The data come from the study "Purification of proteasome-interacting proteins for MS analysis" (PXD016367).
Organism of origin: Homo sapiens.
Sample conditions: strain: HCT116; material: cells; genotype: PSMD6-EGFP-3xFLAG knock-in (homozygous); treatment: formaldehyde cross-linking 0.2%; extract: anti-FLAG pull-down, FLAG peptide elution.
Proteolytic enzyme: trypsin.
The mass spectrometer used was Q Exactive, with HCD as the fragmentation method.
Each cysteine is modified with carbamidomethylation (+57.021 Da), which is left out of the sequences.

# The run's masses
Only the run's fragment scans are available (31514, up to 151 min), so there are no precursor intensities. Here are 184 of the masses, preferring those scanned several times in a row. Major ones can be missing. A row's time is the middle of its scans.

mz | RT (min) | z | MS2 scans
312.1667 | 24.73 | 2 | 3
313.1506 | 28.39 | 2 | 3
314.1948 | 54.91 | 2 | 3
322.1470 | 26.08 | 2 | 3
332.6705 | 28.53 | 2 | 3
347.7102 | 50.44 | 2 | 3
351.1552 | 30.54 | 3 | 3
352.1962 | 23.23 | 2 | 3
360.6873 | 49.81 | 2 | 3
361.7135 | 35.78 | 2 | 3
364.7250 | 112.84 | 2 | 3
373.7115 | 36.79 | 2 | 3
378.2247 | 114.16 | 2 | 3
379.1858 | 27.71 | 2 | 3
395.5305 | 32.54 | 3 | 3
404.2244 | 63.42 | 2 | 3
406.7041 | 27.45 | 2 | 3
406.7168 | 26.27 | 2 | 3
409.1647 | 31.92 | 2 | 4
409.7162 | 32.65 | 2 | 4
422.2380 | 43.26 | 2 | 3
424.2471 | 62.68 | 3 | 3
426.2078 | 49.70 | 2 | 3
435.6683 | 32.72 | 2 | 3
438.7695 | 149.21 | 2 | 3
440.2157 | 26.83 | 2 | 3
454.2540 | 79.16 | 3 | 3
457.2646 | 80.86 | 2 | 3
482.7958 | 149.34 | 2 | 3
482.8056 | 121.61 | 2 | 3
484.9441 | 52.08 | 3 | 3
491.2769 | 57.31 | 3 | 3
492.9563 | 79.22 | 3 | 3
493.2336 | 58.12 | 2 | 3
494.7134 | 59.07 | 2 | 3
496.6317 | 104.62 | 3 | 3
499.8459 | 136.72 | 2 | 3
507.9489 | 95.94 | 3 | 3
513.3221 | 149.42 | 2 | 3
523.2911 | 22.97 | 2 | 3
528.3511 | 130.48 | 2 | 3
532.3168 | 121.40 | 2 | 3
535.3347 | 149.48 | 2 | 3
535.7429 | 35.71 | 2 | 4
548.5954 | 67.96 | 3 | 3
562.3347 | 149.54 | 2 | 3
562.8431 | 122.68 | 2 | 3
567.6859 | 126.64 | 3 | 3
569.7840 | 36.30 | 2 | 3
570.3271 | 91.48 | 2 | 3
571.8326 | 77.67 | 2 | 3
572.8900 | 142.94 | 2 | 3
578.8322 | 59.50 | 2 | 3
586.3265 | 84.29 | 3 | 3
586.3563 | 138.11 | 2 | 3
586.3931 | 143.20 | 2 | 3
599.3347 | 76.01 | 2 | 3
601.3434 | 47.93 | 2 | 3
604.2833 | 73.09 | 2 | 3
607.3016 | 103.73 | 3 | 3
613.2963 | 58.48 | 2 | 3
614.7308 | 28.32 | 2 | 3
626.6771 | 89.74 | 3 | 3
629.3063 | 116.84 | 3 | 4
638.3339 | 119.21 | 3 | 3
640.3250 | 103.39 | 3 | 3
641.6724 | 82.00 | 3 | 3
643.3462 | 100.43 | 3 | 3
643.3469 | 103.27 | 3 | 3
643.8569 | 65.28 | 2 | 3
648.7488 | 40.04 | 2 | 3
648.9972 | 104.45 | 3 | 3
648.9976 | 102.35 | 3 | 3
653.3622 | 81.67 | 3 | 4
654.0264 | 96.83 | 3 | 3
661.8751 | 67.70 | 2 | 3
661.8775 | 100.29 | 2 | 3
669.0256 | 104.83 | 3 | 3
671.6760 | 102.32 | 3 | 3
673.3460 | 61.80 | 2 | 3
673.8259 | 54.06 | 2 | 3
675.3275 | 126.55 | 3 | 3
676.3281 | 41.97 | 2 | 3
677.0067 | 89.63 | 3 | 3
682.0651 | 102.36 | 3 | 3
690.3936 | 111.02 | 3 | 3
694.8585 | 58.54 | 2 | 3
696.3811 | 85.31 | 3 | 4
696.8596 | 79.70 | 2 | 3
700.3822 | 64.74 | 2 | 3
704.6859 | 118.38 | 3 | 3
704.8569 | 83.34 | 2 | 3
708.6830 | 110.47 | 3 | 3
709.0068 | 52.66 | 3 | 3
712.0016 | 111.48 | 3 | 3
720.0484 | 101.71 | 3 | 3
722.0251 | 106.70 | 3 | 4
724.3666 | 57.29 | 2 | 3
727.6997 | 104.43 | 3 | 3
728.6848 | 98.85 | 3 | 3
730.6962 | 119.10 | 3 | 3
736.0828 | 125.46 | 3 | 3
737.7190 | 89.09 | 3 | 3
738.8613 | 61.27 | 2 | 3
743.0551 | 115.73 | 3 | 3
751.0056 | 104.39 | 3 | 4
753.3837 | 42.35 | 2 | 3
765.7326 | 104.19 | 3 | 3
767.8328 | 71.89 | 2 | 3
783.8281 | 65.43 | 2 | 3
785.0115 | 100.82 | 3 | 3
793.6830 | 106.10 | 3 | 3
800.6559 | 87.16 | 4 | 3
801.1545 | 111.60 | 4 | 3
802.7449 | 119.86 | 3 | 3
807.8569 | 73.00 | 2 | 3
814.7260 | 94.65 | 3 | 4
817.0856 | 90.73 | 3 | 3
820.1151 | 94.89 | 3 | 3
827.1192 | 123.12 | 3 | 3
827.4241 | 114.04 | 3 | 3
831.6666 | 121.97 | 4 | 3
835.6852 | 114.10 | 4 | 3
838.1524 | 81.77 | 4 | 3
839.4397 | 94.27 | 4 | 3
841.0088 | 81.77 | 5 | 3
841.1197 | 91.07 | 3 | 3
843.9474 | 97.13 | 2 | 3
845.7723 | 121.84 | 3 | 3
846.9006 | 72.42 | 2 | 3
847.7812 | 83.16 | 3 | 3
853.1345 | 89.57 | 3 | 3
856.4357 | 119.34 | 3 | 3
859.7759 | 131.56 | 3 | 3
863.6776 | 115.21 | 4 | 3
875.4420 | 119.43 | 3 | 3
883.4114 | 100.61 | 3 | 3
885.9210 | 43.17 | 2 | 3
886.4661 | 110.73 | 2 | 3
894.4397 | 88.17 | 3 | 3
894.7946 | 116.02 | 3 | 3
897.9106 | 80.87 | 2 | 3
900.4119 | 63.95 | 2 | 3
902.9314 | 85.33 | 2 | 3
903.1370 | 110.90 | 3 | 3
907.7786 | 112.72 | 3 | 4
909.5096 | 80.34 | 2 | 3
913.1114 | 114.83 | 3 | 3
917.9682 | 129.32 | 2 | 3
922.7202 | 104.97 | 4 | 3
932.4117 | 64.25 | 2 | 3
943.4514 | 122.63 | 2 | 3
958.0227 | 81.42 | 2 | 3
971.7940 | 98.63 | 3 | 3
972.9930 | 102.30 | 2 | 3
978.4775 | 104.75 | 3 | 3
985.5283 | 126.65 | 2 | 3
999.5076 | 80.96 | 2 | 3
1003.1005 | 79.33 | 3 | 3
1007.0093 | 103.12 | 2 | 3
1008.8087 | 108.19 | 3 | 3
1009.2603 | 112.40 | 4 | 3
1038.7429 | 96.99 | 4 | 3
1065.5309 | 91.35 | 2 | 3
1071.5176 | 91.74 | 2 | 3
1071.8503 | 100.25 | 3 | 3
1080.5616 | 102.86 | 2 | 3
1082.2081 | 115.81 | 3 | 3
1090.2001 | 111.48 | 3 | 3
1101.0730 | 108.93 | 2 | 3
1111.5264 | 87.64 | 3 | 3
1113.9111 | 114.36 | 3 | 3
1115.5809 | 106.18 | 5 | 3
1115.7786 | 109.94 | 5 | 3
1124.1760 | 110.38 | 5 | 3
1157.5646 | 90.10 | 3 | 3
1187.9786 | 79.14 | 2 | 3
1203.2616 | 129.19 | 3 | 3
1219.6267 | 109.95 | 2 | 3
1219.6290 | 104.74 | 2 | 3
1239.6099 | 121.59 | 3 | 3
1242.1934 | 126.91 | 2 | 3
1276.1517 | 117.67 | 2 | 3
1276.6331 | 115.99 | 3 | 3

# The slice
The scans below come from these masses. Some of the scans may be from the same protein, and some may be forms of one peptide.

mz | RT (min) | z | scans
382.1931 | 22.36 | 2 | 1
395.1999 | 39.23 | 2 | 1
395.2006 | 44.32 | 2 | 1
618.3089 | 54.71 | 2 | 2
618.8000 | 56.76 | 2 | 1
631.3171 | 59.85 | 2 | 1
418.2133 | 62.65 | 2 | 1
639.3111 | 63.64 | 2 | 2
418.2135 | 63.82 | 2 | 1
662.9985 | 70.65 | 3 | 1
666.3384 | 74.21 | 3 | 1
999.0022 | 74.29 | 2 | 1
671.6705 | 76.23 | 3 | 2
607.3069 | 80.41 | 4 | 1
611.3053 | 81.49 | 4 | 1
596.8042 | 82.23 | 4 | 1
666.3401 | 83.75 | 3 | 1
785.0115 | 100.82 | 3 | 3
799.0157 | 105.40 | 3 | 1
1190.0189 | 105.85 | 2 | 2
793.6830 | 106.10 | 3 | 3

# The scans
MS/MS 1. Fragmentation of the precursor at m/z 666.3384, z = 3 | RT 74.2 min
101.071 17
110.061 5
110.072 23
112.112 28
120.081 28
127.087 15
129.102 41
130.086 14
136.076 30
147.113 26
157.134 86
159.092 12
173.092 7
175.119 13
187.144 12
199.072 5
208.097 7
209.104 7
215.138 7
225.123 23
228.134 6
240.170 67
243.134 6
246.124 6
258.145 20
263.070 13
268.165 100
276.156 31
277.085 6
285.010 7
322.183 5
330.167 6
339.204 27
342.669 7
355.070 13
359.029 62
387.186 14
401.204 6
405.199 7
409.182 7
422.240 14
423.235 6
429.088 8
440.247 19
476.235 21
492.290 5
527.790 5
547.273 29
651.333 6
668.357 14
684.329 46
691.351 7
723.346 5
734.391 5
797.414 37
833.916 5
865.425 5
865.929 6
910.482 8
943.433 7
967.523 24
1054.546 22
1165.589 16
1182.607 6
Explained peaks: {"y1 +K": 147.113, "y2 +E": 276.156, "y3 +E": 405.199, "y4 +A": 476.235, "y5 +A": 547.273, "y6 +H": 684.329, "y6^2": 342.669, "y7 +I": 797.414, "y9 +GI": 967.523, "y10 +S": 1054.546, "y11 +Q": 1182.607, "y16^2": 865.425, "b2 +(+26.02)-LQ": 268.165, "b3 +A": 339.204, "b4 +T": 440.247, "b6 +LD": 668.357, "y1-18": 129.102, "y1-17": 130.086, "y2-18": 258.145, "y3-18": 387.186, "y11-17": 1165.589, "b4-18": 422.240, "b6-17": 651.333, "a1": 112.112, "a2": 240.170, "internal-AT": 173.092, "internal-TL-28": 187.144, "internal-HA": 209.104, "internal-TL": 215.138, "internal-DM(+15.99)": 263.070, "internal-TLD": 330.167, "internal-ATLD": 401.204, "internal-HAAE": 409.182, "imm Q": 101.071, "imm H": 110.072, "y16^2 13C": 865.929}
Rank 1: (+26.02)-LQATLDM(+15.99)QSGIIHAAEEK, probability 0.90
Source protein: 26S proteasome non-ATPase regulatory subunit 11 (PSMD11, O00231)

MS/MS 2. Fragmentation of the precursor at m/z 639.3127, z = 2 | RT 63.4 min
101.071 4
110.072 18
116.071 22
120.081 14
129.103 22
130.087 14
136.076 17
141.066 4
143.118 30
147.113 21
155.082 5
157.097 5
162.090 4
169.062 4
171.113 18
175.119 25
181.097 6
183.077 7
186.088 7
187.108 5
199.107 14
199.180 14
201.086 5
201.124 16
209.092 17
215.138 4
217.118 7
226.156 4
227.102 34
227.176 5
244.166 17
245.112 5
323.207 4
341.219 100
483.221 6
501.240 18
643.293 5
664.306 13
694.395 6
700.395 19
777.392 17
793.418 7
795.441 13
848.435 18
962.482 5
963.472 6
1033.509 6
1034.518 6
Explained peaks: {"y1 +K": 147.113, "y2 +P": 244.166, "y3 +P": 341.219, "y5 +YC": 664.306, "y7 +AI": 848.435, "y8 +N": 962.482, "y9 +A": 1033.509, "b2 +(+42.01)-TT": 245.112, "b5 +ANA": 501.240, "b7 +IY": 777.392, "y1-18": 129.103, "y1-17": 130.087, "y2-18": 226.156, "y3-18": 323.207, "b2-18": 227.102, "b5-18": 483.221, "a1": 116.071, "a2": 217.118, "internal-AN": 186.088, "imm Y": 136.076, "y9 13C": 1034.518}
Rank 1: (+42.01)-TTANAIYCPPK, probability 0.85; alternatively something else, probability 0.15
Source protein: 26S proteasome non-ATPase regulatory subunit 11 (PSMD11, O00231)

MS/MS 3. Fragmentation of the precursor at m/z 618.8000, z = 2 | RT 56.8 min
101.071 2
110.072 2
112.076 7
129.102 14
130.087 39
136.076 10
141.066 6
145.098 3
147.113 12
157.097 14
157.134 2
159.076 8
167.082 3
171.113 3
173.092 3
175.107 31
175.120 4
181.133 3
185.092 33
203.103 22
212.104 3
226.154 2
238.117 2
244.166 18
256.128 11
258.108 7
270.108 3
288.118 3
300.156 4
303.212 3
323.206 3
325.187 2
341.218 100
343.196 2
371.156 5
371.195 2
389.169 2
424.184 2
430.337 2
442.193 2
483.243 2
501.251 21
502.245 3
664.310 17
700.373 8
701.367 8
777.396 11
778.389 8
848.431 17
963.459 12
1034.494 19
Against scan 2, the neutral mass is about 41.03 Da lighter. The peaks in common include scan 2's y1, y2, y3, y5 and y7.
Explained peaks: {"y1 +K": 147.113, "y2 +P": 244.166, "y3 +P": 341.218, "y4 +C": 501.251, "y5 +Y": 664.310, "y6 +I": 777.396, "y7 +A": 848.431, "y8 +N(+0.98)": 963.459, "y9 +A": 1034.494, "b2 +TT": 203.103, "b4 +AN(+0.98)": 389.169, "y1-18": 129.102, "y1-17": 130.087, "y2-18": 226.154, "y3-18": 323.206, "b2-18": 185.092, "b3-18": 256.128, "b4-18": 371.156, "b5-18": 442.193, "a2": 175.107, "internal-TA-28": 145.098, "internal-TA": 173.092, "internal-AN(+0.98)A": 258.108, "internal-TAN(+0.98)-18": 270.108, "internal-TAN(+0.98)": 288.118, "internal-N(+0.98)AI": 300.156, "internal-AN(+0.98)AI": 371.195, "imm Y": 136.076}
Rank 1: TTAN(+0.98)AIYCPPK, probability 0.99
Source protein: 26S proteasome non-ATPase regulatory subunit 11 (PSMD11, O00231)

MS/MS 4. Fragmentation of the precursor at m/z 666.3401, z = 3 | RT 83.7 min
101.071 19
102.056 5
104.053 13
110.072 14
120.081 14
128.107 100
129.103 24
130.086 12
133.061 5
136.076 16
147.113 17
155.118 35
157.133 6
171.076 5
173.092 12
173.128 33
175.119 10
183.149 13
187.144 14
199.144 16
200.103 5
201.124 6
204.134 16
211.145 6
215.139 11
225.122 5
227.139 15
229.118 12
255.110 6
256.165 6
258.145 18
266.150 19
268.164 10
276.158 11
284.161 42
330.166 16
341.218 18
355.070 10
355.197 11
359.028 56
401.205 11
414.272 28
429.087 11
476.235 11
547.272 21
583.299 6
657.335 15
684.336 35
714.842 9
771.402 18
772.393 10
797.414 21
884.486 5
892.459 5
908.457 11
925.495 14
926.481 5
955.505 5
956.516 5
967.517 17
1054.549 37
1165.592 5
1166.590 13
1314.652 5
The same precursor as scan 1, but 10 min later. A modification may sit on another residue here, which would move the fragments between the two sites. Shared peaks include scan 1's y1, y2, y4, y5, y6, y7, y9 and y10.
Explained peaks: {"y1 +K": 147.113, "y2 +E": 276.158, "y4 +AE": 476.235, "y5 +A": 547.272, "y6 +H": 684.336, "y7 +I": 797.414, "y9 +GI": 967.517, "y10 +S": 1054.549, "y12^2 +MQ": 657.335, "y13^2 +D": 714.842, "b2 +(+42.01)-LQ": 284.161, "b3 +A": 355.197, "y1-18": 129.103, "y1-17": 130.086, "y2-18": 258.145, "y11-17": 1165.592, "y11-17^2": 583.299, "b2-18": 266.150, "a1": 128.107, "a2": 256.165, "internal-AT": 173.092, "internal-TL-28": 187.144, "internal-QA": 200.103, "internal-LD-28": 201.124, "internal-TL": 215.139, "internal-LD": 229.118, "internal-TLD": 330.166, "internal-ATLD": 401.205, "imm Q": 101.071, "imm E": 102.056, "imm M": 104.053, "imm H": 110.072}
Rank 1: (+42.01)-LQATLDMQSGIIHAAEEK, probability 0.85; alternatively something else, probability 0.15
Source protein: 26S proteasome non-ATPase regulatory subunit 11 (PSMD11, O00231)

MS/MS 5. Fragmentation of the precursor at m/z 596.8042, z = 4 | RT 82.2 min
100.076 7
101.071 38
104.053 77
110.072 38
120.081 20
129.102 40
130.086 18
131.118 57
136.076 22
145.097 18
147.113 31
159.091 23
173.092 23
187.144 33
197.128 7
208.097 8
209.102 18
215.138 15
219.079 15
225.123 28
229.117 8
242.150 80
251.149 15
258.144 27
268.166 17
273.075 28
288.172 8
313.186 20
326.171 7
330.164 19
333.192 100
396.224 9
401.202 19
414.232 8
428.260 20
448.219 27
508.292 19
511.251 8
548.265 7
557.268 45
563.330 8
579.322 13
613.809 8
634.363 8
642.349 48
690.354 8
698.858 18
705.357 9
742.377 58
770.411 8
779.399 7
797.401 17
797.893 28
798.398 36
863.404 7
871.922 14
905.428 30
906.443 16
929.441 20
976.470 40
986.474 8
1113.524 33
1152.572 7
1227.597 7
Explained peaks: {"y1 +K": 147.113, "y2 +W": 333.192, "y3 +D": 448.219, "y5 +EK": 705.357, "y7 +AE": 905.428, "y8 +A": 976.470, "y9 +H": 1113.524, "y9^2": 557.268, "y10^2 +I": 613.809, "y12^2 +GI": 698.858, "y13^2 +S": 742.377, "y15^2 +MQ": 871.922, "y16^2 +D": 929.441, "b2 +LQ": 242.150, "b3 +A": 313.186, "b4 +T": 414.232, "b6 +LD": 642.349, "y1-18": 129.102, "y1-17": 130.086, "y9-18^2": 548.265, "y12-17^2": 690.354, "y14-18^2": 797.401, "y14-17^2": 797.893, "y15-17^2": 863.404, "b2-17": 225.123, "b4-18": 396.224, "internal-AT-28": 145.097, "internal-AT": 173.092, "internal-TL-28": 187.144, "internal-TL-18": 197.128, "internal-HA": 209.102, "internal-TL": 215.138, "internal-LD": 229.117, "internal-IH": 251.149, "internal-EK": 258.144, "internal-TLD": 330.164, "internal-ATLD": 401.202, "imm Q": 101.071, "imm M": 104.053, "imm H": 110.072, "imm W": 159.091, "y14-17^2 13C": 798.398}
Rank 1: LQATLDMQSGIIHAAEEKDWK, probability 0.99
Source protein: 26S proteasome non-ATPase regulatory subunit 11 (PSMD11, O00231)

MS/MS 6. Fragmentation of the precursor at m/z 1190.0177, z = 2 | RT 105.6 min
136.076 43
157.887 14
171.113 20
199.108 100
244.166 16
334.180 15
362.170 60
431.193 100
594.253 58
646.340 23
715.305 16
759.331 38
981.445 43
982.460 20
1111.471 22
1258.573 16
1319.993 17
Explained peaks: {"y2 +PK": 244.166, "y6": 646.340, "y9 +GYD": 981.445, "b2 +(+26.02)-TA": 199.108, "b3 +Y": 362.170, "b6 +SYF": 759.331, "b4-18": 431.193, "b5-18": 594.253, "a2": 171.113, "a3": 334.180, "imm Y": 136.076}
Rank 1: (+26.02)-TAYSYFYEAFEGYDSIDSPK, probability 0.40; alternatively something else, probability 0.60
Source protein: 26S proteasome non-ATPase regulatory subunit 11 (PSMD11, O00231), if the peptide is right

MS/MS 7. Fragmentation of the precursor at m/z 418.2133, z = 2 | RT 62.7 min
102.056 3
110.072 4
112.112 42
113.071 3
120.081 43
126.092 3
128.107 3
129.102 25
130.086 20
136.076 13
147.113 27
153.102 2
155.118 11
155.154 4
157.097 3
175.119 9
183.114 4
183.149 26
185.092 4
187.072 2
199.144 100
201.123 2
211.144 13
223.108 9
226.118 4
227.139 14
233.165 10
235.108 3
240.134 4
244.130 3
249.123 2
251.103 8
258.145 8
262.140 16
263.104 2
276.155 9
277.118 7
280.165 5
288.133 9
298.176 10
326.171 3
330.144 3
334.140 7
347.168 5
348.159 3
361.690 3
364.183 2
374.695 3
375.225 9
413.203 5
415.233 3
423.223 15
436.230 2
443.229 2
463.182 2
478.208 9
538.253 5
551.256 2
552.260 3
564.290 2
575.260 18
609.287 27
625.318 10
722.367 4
Explained peaks: {"y1 +K": 147.113, "y2 +E": 276.155, "y3 +F": 423.223, "y4 +D": 538.253, "y5 +A": 609.287, "y6 +L": 722.367, "y6^2": 361.690, "b2 +(+26.02)-SL": 227.139, "b3 +A": 298.176, "b4 +D": 413.203, "y1-18": 129.102, "y1-17": 130.086, "y2-18": 258.145, "b3-18": 280.165, "a2": 199.144, "internal-AD": 187.072, "internal-DF-28": 235.108, "internal-FE-28": 249.123, "internal-DF": 263.104, "internal-FE": 277.118, "internal-ADF": 334.140, "internal-ADFE": 463.182, "imm E": 102.056, "imm F": 120.081}
Rank 1: (+26.02)-SLADFEK, probability 0.85; alternatively something else, probability 0.15
Source protein: 26S proteasome non-ATPase regulatory subunit 11 (PSMD11, O00231)

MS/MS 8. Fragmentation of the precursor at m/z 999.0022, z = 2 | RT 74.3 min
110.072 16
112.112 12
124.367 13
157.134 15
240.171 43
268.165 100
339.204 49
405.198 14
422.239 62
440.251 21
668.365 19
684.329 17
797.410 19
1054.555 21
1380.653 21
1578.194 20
Explained peaks: {"y3 +EEK": 405.198, "y6 +HAA": 684.329, "y7 +I": 797.410, "y10 +SGI": 1054.555, "b2 +(+26.02)-LQ": 268.165, "b3 +A": 339.204, "b4 +T": 440.251, "b6 +LD": 668.365, "b4-18": 422.239, "a1": 112.112, "a2": 240.171, "imm H": 110.072}
Rank 1: (+26.02)-LQATLDM(+15.99)QSGIIHAAEEK, probability 0.40; alternatively something else, probability 0.60
Source protein: 26S proteasome non-ATPase regulatory subunit 11 (PSMD11, O00231), if the peptide is right

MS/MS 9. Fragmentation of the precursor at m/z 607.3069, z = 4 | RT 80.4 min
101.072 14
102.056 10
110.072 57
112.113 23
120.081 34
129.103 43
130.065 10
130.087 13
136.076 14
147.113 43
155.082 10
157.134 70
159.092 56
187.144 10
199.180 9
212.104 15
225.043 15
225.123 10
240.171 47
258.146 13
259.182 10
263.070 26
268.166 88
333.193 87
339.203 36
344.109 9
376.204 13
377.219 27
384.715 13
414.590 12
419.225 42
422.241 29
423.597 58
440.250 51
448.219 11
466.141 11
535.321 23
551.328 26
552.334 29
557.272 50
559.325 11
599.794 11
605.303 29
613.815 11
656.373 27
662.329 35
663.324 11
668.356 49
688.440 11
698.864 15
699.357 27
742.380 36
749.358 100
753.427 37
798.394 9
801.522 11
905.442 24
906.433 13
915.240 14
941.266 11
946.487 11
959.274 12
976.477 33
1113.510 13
Against scan 1, this peptide measures about 429.21 Da heavier. Recurring here: that scan's b2, b3, b4, b6 and y1. Moved by the same mass, divided by the ion's charge: that scan's y4 to 905.442 (y7 here), y5 to 976.477 (y8 here), y6^2 to 557.272 (y9^2 here).
Explained peaks: {"y1 +K": 147.113, "y2 +W": 333.193, "y3 +D": 448.219, "y7": 905.442, "y8 +A": 976.477, "y9^2 +H": 557.272, "y10^2 +I": 613.815, "y12^2 +GI": 698.864, "y13^2 +S": 742.380, "b2 +(+26.02)-LQ": 268.166, "b3 +A": 339.203, "b4 +T": 440.250, "b6 +LD": 668.356, "y1-18": 129.103, "y1-17": 130.087, "y10-17^2": 605.303, "b4-18": 422.241, "b5-18": 535.321, "a1": 112.113, "a2": 240.171, "internal-EK": 258.146, "internal-DM(+15.99)": 263.070, "imm Q": 101.072, "imm E": 102.056, "imm H": 110.072, "imm W": 159.092}
Rank 1: (+26.02)-LQATLDM(+15.99)QSGIIHAAEEKDWK, probability 0.90
Source protein: 26S proteasome non-ATPase regulatory subunit 11 (PSMD11, O00231)

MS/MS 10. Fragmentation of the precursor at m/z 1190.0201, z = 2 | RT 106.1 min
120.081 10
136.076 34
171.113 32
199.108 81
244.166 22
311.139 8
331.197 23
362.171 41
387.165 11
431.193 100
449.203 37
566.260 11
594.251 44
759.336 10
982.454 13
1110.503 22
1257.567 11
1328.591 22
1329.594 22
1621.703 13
Explained peaks: {"y2 +PK": 244.166, "y3 +S": 331.197, "y10": 1110.503, "y11 +F": 1257.567, "y12 +A": 1328.591, "b2 +(+26.02)-TA": 199.108, "b3 +Y": 362.171, "b4 +S": 449.203, "b6 +YF": 759.336, "b4-18": 431.193, "b5-18": 594.251, "a2": 171.113, "internal-YF": 311.139, "imm F": 120.081, "imm Y": 136.076, "y12 13C": 1329.594}
Rank 1: (+26.02)-TAYSYFYEAFEGYDSIDSPK, probability 0.40; alternatively something else, probability 0.60
Source protein: 26S proteasome non-ATPase regulatory subunit 11 (PSMD11, O00231), if the peptide is right

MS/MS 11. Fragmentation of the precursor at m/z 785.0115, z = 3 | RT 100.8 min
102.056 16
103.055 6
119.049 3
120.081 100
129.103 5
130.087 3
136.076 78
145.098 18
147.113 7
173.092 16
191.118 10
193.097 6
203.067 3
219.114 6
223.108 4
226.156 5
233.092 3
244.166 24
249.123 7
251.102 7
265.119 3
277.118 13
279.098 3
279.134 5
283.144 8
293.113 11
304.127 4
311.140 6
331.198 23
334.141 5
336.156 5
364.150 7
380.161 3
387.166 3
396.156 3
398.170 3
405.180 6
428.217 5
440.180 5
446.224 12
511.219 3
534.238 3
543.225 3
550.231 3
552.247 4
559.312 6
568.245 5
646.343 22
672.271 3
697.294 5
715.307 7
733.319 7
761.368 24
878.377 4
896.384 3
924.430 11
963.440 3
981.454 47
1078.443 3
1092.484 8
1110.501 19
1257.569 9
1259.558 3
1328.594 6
Explained peaks: {"y1 +K": 147.113, "y2 +P": 244.166, "y3 +S": 331.198, "y4 +D": 446.224, "y5 +I": 559.312, "y6 +S": 646.343, "y7 +D": 761.368, "y8 +Y": 924.430, "y9 +G": 981.454, "y10 +E": 1110.501, "y11 +F": 1257.569, "y12 +A": 1328.594, "b2 +TA": 173.092, "b3 +Y": 336.156, "b6 +SYF": 733.319, "b7 +Y": 896.384, "y1-18": 129.103, "y1-17": 130.087, "y2-18": 226.156, "y4-18": 428.217, "y9-18": 963.440, "y10-18": 1092.484, "b4-18": 405.180, "b5-18": 568.245, "b6-18": 715.307, "b7-18": 878.377, "b9-18": 1078.443, "a2": 145.098, "internal-AF-28": 191.118, "internal-DS": 203.067, "internal-AF": 219.114, "internal-YS-28": 223.108, "internal-YS-18": 233.092, "internal-FE-28": 249.123, "internal-YS": 251.102, "internal-YE-28": 265.119, "internal-FE": 277.118, "internal-YD": 279.098, "internal-YF-28": 283.144, "internal-YE": 293.113, "internal-YF": 311.140, "internal-FEG": 334.141, "internal-YEA": 364.150, "internal-SYF-18": 380.161, "internal-SYF": 398.170, "internal-FYE": 440.180, "internal-FYEA": 511.219, "imm E": 102.056, "imm F": 120.081, "imm Y": 136.076}
Rank 1: TAYSYFYEAFEGYDSIDSPK, probability 0.99
Source protein: 26S proteasome non-ATPase regulatory subunit 11 (PSMD11, O00231)

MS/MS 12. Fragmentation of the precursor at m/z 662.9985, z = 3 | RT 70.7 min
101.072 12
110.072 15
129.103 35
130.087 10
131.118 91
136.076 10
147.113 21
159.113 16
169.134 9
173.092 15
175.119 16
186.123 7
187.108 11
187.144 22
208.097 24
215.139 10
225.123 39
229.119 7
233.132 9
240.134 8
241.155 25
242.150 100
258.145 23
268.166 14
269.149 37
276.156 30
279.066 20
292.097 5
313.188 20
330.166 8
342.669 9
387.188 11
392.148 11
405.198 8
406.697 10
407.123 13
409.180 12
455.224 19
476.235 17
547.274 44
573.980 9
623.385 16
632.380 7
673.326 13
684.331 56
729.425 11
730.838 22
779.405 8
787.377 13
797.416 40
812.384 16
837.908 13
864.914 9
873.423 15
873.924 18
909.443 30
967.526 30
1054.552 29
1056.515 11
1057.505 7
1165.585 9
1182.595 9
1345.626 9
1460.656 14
Against scan 4, this peptide measures about 10.02 Da lighter. The peaks in common include scan 4's y1, y2, y4, y5, y6, y7, y9 and y10.
Explained peaks: {"y1 +K": 147.113, "y2 +E": 276.156, "y3 +E": 405.198, "y4 +A": 476.235, "y5 +A": 547.274, "y6 +H": 684.331, "y6^2": 342.669, "y7 +I": 797.416, "y9 +GI": 967.526, "y10 +S": 1054.552, "y12^2 +M(+31.99)Q": 673.326, "y13 +D": 1460.656, "y13^2": 730.838, "y14^2 +L": 787.377, "y15^2 +T": 837.908, "y16^2 +A": 873.423, "b2 +LQ": 242.150, "b3 +A": 313.188, "y1-18": 129.103, "y1-17": 130.087, "y2-18": 258.145, "y3-18": 387.188, "y7-18": 779.405, "y11-17": 1165.585, "y16-17^2": 864.914, "b2-17": 225.123, "internal-AT": 173.092, "internal-TL-28": 187.144, "internal-TL": 215.139, "internal-LD": 229.119, "internal-DM(+31.99)": 279.066, "internal-M(+31.99)Q": 292.097, "internal-TLD": 330.166, "internal-LDM(+31.99)": 392.148, "internal-DM(+31.99)Q": 407.123, "internal-HAAE": 409.180, "imm Q": 101.072, "imm H": 110.072, "y16^2 13C": 873.924}
Rank 1: LQATLDM(+31.99)QSGIIHAAEEK, probability 0.90
Source protein: 26S proteasome non-ATPase regulatory subunit 11 (PSMD11, O00231)

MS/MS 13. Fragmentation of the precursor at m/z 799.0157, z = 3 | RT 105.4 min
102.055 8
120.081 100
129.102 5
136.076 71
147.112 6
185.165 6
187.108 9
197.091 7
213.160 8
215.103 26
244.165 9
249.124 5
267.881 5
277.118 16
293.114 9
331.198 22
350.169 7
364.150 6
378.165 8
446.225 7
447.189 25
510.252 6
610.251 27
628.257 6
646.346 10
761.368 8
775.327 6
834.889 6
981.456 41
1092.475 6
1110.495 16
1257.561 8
Compared with scan 11, this peptide measures about 42.01 Da heavier. Shared peaks include scan 11's y2, y3, y4, y6, y7, y9, y10 and y11. Moved by the same mass: scan 11's b2 to 215.103, b3 to 378.165, b6 to 775.327.
Explained peaks: {"y1 +K": 147.112, "y2 +P": 244.165, "y3 +S": 331.198, "y4 +D": 446.225, "y6 +SI": 646.346, "y7 +D": 761.368, "y9 +GY": 981.456, "y10 +E": 1110.495, "y11 +F": 1257.561, "b2 +(+42.01)-TA": 215.103, "b3 +Y": 378.165, "b5 +SY": 628.257, "b6 +F": 775.327, "y1-18": 129.102, "y10-18": 1092.475, "b2-18": 197.091, "b4-18": 447.189, "b5-18": 610.251, "a2": 187.108, "a3": 350.169, "internal-FE-28": 249.124, "internal-FE": 277.118, "internal-YE": 293.114, "internal-YEA": 364.150, "imm E": 102.055, "imm F": 120.081, "imm Y": 136.076}
Rank 1: (+42.01)-TAYSYFYEAFEGYDSIDSPK, probability 0.85; alternatively something else, probability 0.15
Source protein: 26S proteasome non-ATPase regulatory subunit 11 (PSMD11, O00231)

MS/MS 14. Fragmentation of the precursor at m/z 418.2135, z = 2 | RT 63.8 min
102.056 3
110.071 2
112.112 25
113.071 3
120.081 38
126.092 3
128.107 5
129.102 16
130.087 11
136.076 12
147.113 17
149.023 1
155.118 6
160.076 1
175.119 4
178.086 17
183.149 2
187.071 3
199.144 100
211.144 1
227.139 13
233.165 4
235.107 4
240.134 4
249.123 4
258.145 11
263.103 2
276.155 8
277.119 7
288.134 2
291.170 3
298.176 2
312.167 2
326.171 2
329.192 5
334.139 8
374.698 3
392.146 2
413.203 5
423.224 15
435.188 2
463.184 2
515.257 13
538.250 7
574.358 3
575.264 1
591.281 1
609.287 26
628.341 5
The same precursor as scan 7. Recurring here: that scan's b2, b3, b4, y1, y2, y3, y4 and y5.
Explained peaks: {"y1 +K": 147.113, "y2 +E": 276.155, "y3 +F": 423.224, "y4 +D": 538.250, "y5 +A": 609.287, "b2 +(+26.02)-SL": 227.139, "b3 +A": 298.176, "b4 +D": 413.203, "y1-18": 129.102, "y1-17": 130.087, "y2-18": 258.145, "y5-18": 591.281, "a2": 199.144, "internal-AD": 187.071, "internal-DF-28": 235.107, "internal-FE-28": 249.123, "internal-DF": 263.103, "internal-FE": 277.119, "internal-ADF": 334.139, "internal-DFE": 392.146, "internal-ADFE": 463.184, "imm E": 102.056, "imm F": 120.081}
Rank 1: (+26.02)-SLADFEK, probability 0.80; alternatively something else, probability 0.20
Source protein: 26S proteasome non-ATPase regulatory subunit 11 (PSMD11, O00231), if the peptide is right

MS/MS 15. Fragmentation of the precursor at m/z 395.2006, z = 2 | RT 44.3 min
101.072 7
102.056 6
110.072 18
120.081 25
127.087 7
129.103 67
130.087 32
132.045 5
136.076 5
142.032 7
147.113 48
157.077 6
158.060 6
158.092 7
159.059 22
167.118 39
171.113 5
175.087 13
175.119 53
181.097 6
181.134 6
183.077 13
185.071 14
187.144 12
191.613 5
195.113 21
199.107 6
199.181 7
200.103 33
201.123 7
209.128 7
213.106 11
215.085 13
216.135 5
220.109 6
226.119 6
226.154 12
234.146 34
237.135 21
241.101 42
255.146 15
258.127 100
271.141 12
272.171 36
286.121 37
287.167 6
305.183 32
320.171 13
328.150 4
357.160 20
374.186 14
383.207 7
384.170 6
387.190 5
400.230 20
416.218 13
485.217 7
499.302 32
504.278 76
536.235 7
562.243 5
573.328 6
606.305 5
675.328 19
Explained peaks: {"y1 +K": 147.113, "y2 +S": 234.146, "y3 +A": 305.183, "y5 +AQ": 504.278, "b2 +(+26.02)-CV": 286.121, "b3 +A": 357.160, "b4 +Q": 485.217, "y1-18": 129.103, "y1-17": 130.087, "y2-18": 216.135, "y4-17": 416.218, "a1": 159.059, "a2": 258.127, "internal-AQA": 271.141, "imm Q": 101.072}
Rank 1: (+26.02)-CVAQASK, probability 0.90
Source protein: 26S proteasome non-ATPase regulatory subunit 11 (PSMD11, O00231)

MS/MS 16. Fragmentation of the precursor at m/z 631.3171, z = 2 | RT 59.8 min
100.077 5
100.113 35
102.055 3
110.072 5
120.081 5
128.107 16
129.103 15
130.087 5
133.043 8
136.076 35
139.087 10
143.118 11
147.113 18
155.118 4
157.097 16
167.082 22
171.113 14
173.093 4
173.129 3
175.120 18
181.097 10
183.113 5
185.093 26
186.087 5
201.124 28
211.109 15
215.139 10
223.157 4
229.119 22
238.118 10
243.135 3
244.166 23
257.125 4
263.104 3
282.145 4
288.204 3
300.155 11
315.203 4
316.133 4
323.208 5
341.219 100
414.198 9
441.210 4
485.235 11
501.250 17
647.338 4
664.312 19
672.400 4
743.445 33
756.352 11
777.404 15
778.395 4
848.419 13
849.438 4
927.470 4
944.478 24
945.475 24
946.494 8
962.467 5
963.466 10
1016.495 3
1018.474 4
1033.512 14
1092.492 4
Compared with scan 2, this peptide measures about 15.99 Da lighter. Recurring here: scan 2's y1, y2, y3, y5, y8 and y9. Shifted by that mass: scan 2's b2 to 229.119.
Explained peaks: {"y1 +K": 147.113, "y2 +P": 244.166, "y3 +P": 341.219, "y4 +C": 501.250, "y5 +Y": 664.312, "y6 +I": 777.404, "y8 +NA": 962.467, "y9 +A": 1033.512, "b2 +(+26.02)-TT": 229.119, "b3 +A": 300.155, "b4 +N": 414.198, "b5 +A": 485.235, "b9": 1018.474, "y1-18": 129.103, "y1-17": 130.087, "y3-18": 323.208, "y9-17": 1016.495, "b2-18": 211.109, "b3-18": 282.145, "a1": 100.077, "a2": 201.124, "internal-TA": 173.093, "internal-AN": 186.087, "internal-ANA": 257.125, "imm C(cam)": 133.043, "imm Y": 136.076}
Rank 1: (+26.02)-TTANAIYCPPK, probability 0.85; alternatively something else, probability 0.15
Source protein: 26S proteasome non-ATPase regulatory subunit 11 (PSMD11, O00231)

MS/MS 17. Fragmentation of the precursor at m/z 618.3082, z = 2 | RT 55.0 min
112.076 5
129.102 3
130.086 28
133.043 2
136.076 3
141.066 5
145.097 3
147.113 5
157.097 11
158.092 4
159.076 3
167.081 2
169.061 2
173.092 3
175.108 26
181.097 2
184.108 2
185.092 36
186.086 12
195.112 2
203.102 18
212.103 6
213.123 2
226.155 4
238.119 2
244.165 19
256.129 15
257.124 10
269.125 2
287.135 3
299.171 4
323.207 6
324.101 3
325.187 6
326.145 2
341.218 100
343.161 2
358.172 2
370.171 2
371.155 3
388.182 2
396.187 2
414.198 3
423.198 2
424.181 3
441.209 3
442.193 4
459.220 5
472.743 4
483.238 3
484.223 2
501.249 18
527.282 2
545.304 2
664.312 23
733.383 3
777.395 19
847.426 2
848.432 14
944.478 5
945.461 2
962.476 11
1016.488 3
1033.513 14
Against scan 3, this peptide measures about 0.98 Da lighter. Recurring here: that scan's b2, y1, y2, y3, y4, y5, y6 and y7. Shifted by that mass: scan 3's b4 to 388.182, y8 to 962.476, y9 to 1033.513.
Explained peaks: {"y1 +K": 147.113, "y2 +P": 244.165, "y3 +P": 341.218, "y4 +C": 501.249, "y5 +Y": 664.312, "y6 +I": 777.395, "y7 +A": 848.432, "y8 +N": 962.476, "y9 +A": 1033.513, "b2 +TT": 203.102, "b4 +AN": 388.182, "b5 +A": 459.220, "y1-18": 129.102, "y1-17": 130.086, "y2-18": 226.155, "y3-18": 323.207, "y4-18": 483.238, "y4-17": 484.223, "y9-17": 1016.488, "b2-18": 185.092, "b3-18": 256.129, "b4-18": 370.171, "b4-17": 371.155, "b5-18": 441.209, "b5-17": 442.193, "a2": 175.108, "internal-TA-28": 145.097, "internal-AN-28": 158.092, "internal-TA": 173.092, "internal-AN": 186.086, "internal-PP": 195.112, "internal-ANA": 257.124, "internal-TAN-18": 269.125, "internal-TAN": 287.135, "internal-NAI": 299.171, "internal-YC": 324.101, "internal-TANA": 358.172, "imm C(cam)": 133.043, "imm Y": 136.076}
Rank 1: TTANAIYCPPK, probability 0.99
Source protein: 26S proteasome non-ATPase regulatory subunit 11 (PSMD11, O00231)

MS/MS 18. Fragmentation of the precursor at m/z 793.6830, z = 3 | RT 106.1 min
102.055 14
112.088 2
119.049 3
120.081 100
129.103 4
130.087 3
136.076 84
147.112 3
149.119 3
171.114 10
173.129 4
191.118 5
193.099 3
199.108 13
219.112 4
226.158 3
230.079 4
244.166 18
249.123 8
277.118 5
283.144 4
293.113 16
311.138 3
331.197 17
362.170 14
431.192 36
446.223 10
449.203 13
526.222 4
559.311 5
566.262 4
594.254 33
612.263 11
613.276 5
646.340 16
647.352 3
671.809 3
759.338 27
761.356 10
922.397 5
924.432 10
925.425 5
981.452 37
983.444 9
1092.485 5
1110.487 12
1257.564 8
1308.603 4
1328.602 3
Relative to scan 11, this peptide measures about 26.01 Da heavier. Shared peaks include scan 11's y4, y5, y6, y8, y9, y10, y11 and y12. Shifted by that mass: that scan's b2 to 199.108, b3 to 362.170, b6 to 759.338, b7 to 922.397.
Explained peaks: {"y1 +K": 147.112, "y2 +P": 244.166, "y3 +S": 331.197, "y4 +D": 446.223, "y5 +I": 559.311, "y6 +S": 646.340, "y8 +YD": 924.432, "y9 +G": 981.452, "y10 +E": 1110.487, "y11 +F": 1257.564, "y12 +A": 1328.602, "b2 +(+26.02)-TA": 199.108, "b3 +Y": 362.170, "b4 +S": 449.203, "b5 +Y": 612.263, "b6 +F": 759.338, "b7 +Y": 922.397, "y1-18": 129.103, "y1-17": 130.087, "y10-18": 1092.485, "b4-18": 431.192, "b5-18": 594.254, "a2": 171.114, "internal-AF-28": 191.118, "internal-AF": 219.112, "internal-FE-28": 249.123, "internal-FE": 277.118, "internal-YF-28": 283.144, "internal-YE": 293.113, "internal-YF": 311.138, "imm E": 102.055, "imm F": 120.081, "imm Y": 136.076}
Rank 1: (+26.02)-TAYSYFYEAFEGYDSIDSPK, probability 0.85; alternatively something else, probability 0.15
Source protein: 26S proteasome non-ATPase regulatory subunit 11 (PSMD11, O00231)

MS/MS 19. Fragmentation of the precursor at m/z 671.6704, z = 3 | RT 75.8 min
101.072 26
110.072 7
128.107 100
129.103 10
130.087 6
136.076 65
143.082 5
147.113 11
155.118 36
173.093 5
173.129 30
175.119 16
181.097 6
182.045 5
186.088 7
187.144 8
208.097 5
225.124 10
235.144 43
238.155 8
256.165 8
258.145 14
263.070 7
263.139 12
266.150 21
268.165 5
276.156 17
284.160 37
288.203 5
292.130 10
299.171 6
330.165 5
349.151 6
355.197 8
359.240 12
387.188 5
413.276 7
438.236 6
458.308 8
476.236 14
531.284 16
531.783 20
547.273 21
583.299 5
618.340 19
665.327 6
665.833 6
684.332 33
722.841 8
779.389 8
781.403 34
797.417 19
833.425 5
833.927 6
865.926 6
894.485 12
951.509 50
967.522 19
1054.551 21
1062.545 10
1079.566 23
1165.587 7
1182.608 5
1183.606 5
Relative to scan 4, the neutral mass is about 15.99 Da heavier. Shared peaks include scan 4's y1, y2, y4, y5, y6, y7, y9 and y10. Moved by the same mass, divided by the ion's charge: scan 4's y12^2 to 665.327, y13^2 to 722.841.
Explained peaks: {"y1 +K": 147.113, "y2 +E": 276.156, "y4 +AE": 476.236, "y5 +A": 547.273, "y6 +H": 684.332, "y7 +I": 797.417, "y9 +GI": 967.522, "y10 +S": 1054.551, "y11 +Q": 1182.608, "y12^2 +M(+15.99)": 665.327, "y13^2 +D": 722.841, "y14^2 +L": 779.389, "b2 +(+42.01)-LQ": 284.160, "b3 +A": 355.197, "y1-18": 129.103, "y1-17": 130.087, "y2-18": 258.145, "y3-18": 387.188, "y11-17": 1165.587, "y11-17^2": 583.299, "b2-18": 266.150, "b4-18": 438.236, "a1": 128.107, "a2": 256.165, "internal-AA": 143.082, "internal-AT": 173.093, "internal-DM(+15.99)": 263.070, "internal-TLD": 330.165, "imm Q": 101.072, "imm H": 110.072, "y12^2 13C": 665.833, "y11 13C": 1183.606}
Rank 1: (+42.01)-LQATLDM(+15.99)QSGIIHAAEEK, probability 0.85; alternatively something else, probability 0.15
Source protein: 26S proteasome non-ATPase regulatory subunit 11 (PSMD11, O00231)

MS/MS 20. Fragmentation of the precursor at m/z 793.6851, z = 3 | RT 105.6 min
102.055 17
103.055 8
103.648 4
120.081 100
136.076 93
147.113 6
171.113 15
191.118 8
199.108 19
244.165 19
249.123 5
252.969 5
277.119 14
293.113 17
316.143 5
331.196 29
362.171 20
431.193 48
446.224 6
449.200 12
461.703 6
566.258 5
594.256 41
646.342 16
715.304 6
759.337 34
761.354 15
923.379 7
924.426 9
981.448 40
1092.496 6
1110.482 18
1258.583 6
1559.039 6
Same precursor as scan 18. Shared peaks include scan 18's y1, y2, y3, y4, y6, y8, y9 and y10.
Explained peaks: {"y1 +K": 147.113, "y2 +P": 244.165, "y3 +S": 331.196, "y4 +D": 446.224, "y6 +SI": 646.342, "y7 +D": 761.354, "y8 +Y": 924.426, "y9 +G": 981.448, "y10 +E": 1110.482, "b2 +(+26.02)-TA": 199.108, "b3 +Y": 362.171, "b4 +S": 449.200, "b6 +YF": 759.337, "y10-18": 1092.496, "b4-18": 431.193, "b5-18": 594.256, "a2": 171.113, "internal-FE-28": 249.123, "internal-FE": 277.119, "internal-YE": 293.113, "imm E": 102.055, "imm F": 120.081, "imm Y": 136.076}
Rank 1: (+26.02)-TAYSYFYEAFEGYDSIDSPK, probability 0.90
Source protein: 26S proteasome non-ATPase regulatory subunit 11 (PSMD11, O00231)

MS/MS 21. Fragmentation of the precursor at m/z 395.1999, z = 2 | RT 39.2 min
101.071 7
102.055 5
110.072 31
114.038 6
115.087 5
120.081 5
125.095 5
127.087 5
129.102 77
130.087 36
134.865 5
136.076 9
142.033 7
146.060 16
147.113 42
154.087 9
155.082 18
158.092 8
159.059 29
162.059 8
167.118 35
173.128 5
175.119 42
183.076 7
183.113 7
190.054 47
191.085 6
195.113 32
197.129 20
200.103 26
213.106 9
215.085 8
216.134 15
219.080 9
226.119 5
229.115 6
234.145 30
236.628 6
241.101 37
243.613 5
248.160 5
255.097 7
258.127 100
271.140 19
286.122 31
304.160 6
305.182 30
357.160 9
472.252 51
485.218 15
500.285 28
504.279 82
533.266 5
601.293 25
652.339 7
The same precursor as scan 15, but 5 min earlier. Recurring here: that scan's b2, b3, b4, y1, y2, y3 and y5.
Explained peaks: {"y1 +K": 147.113, "y2 +S": 234.145, "y3 +A": 305.182, "y5 +AQ": 504.279, "b2 +(+26.02)-CV": 286.122, "b3 +A": 357.160, "b4 +Q": 485.218, "y1-18": 129.102, "y1-17": 130.087, "y2-18": 216.134, "a1": 159.059, "a2": 258.127, "internal-AQA": 271.140, "imm Q": 101.071}
Rank 1: (+26.02)-CVAQASK, probability 0.90
Source protein: 26S proteasome non-ATPase regulatory subunit 11 (PSMD11, O00231)

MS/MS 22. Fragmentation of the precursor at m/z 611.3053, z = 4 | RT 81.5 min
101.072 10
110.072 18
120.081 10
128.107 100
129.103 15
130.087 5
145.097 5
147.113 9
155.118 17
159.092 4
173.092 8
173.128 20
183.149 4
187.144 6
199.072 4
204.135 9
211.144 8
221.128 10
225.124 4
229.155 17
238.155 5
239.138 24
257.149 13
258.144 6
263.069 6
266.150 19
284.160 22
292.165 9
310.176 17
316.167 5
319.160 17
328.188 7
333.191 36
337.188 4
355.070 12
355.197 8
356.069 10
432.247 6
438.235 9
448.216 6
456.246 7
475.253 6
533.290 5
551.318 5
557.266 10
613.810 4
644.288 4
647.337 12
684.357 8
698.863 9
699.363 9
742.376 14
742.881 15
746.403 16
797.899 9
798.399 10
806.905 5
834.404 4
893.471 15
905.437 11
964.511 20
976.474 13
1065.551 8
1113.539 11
Compared with scan 19, the neutral mass is about 429.20 Da heavier. Shared peaks include that scan's b2, b3 and y1. Shifted by that mass: that scan's y4 to 905.437 (y7 here), y5 to 976.474 (y8 here), y6 to 1113.539 (y9 here).
Explained peaks: {"y1 +K": 147.113, "y2 +W": 333.191, "y3 +D": 448.216, "y6 +EEK": 834.404, "y7 +A": 905.437, "y8 +A": 976.474, "y9 +H": 1113.539, "y9^2": 557.266, "y10^2 +I": 613.810, "y12^2 +GI": 698.863, "y13^2 +S": 742.376, "b2 +(+42.01)-LQ": 284.160, "b3 +A": 355.197, "b4 +T": 456.246, "b6 +LD": 684.357, "y1-18": 129.103, "y1-17": 130.087, "y2-17": 316.167, "y14-17^2": 797.899, "b2-18": 266.150, "b3-18": 337.188, "b4-18": 438.235, "b5-18": 551.318, "a1": 128.107, "internal-AT-28": 145.097, "internal-AT": 173.092, "internal-EK": 258.144, "internal-DM(+15.99)": 263.069, "imm Q": 101.072, "imm H": 110.072, "imm W": 159.092, "y12^2 13C": 699.363, "y13^2 13C": 742.881, "y14-17^2 13C": 798.399}
Rank 1: (+42.01)-LQATLDM(+15.99)QSGIIHAAEEKDWK, probability 0.85; alternatively something else, probability 0.15
Source protein: 26S proteasome non-ATPase regulatory subunit 11 (PSMD11, O00231)

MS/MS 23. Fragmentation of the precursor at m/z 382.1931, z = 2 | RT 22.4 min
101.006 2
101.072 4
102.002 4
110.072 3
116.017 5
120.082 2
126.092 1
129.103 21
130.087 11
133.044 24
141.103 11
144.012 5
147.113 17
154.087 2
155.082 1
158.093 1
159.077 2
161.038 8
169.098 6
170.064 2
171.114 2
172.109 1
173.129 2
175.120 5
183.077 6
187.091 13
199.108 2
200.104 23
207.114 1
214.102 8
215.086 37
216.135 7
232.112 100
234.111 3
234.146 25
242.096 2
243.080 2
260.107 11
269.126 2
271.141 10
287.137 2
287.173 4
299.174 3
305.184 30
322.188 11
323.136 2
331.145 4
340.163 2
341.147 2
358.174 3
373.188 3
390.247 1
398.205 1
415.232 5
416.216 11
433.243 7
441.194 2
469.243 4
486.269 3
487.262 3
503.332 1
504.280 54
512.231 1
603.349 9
Relative to scan 21, the neutral mass is about 26.01 Da lighter. Shared peaks include scan 21's y1, y2, y3 and y5. Shifted by that mass: that scan's b2 to 260.107, b3 to 331.145.
Explained peaks: {"y1 +K": 147.113, "y2 +S": 234.146, "y3 +A": 305.184, "y4 +Q": 433.243, "y5 +A": 504.280, "y6 +V": 603.349, "b2 +CV": 260.107, "b3 +A": 331.145, "y1-18": 129.103, "y1-17": 130.087, "y2-18": 216.135, "y3-18": 287.173, "y4-18": 415.232, "y4-17": 416.216, "y5-18": 486.269, "b2-18": 242.096, "b4-18": 441.194, "b5-18": 512.231, "a1": 133.044, "a2": 232.112, "parent-18^2": 373.188, "internal-AS": 159.077, "internal-VA": 171.114, "internal-AQ-28": 172.109, "internal-AQ": 200.104, "internal-QAS-18": 269.126, "internal-AQA": 271.141, "internal-QAS": 287.137, "internal-VAQ": 299.174, "internal-AQAS": 358.174, "imm Q": 101.072}
Rank 1: CVAQASK, probability 0.99
Source protein: 26S proteasome non-ATPase regulatory subunit 11 (PSMD11, O00231)

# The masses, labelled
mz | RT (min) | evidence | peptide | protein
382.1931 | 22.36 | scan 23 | CVAQASK | PSMD11
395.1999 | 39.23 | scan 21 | (+26.02)-CVAQASK | PSMD11
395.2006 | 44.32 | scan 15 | (+26.02)-CVAQASK | PSMD11
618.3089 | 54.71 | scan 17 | TTANAIYCPPK | PSMD11
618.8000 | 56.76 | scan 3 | TTAN(+0.98)AIYCPPK | PSMD11
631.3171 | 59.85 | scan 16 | (+26.02)-TTANAIYCPPK | PSMD11
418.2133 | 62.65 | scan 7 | (+26.02)-SLADFEK | PSMD11
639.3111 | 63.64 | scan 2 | (+42.01)-TTANAIYCPPK | PSMD11
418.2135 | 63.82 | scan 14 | (+26.02)-SLADFEK (uncertain) | PSMD11, if the peptide is right
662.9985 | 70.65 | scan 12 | LQATLDM(+31.99)QSGIIHAAEEK | PSMD11
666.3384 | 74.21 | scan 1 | (+26.02)-LQATLDM(+15.99)QSGIIHAAEEK | PSMD11
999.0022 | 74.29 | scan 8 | (+26.02)-LQATLDM(+15.99)QSGIIHAAEEK (only a guess) | PSMD11, if the peptide is right
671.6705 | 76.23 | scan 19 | (+42.01)-LQATLDM(+15.99)QSGIIHAAEEK | PSMD11
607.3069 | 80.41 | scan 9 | (+26.02)-LQATLDM(+15.99)QSGIIHAAEEKDWK | PSMD11
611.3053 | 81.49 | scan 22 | (+42.01)-LQATLDM(+15.99)QSGIIHAAEEKDWK | PSMD11
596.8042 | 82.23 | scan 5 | LQATLDMQSGIIHAAEEKDWK | PSMD11
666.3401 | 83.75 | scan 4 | (+42.01)-LQATLDMQSGIIHAAEEK | PSMD11
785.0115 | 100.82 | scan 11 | TAYSYFYEAFEGYDSIDSPK | PSMD11
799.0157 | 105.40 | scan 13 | (+42.01)-TAYSYFYEAFEGYDSIDSPK | PSMD11
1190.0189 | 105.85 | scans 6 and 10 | (+26.02)-TAYSYFYEAFEGYDSIDSPK (only a guess) | PSMD11, if the peptide is right
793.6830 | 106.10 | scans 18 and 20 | (+26.02)-TAYSYFYEAFEGYDSIDSPK | PSMD11

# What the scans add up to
- Scans 1, 2, 3, 4, 5, 7, 9, 11, 12, 13, 15, 16, 17, 18, 19, 20, 21, 22 and 23: 6 peptides of 26S proteasome non-ATPase regulatory subunit 11 (PSMD11, O00231). These scans cover residues 195-246, 289-295 and 298-304 of its 422 residues. Scans 6, 8, 10 and 14 may belong here too.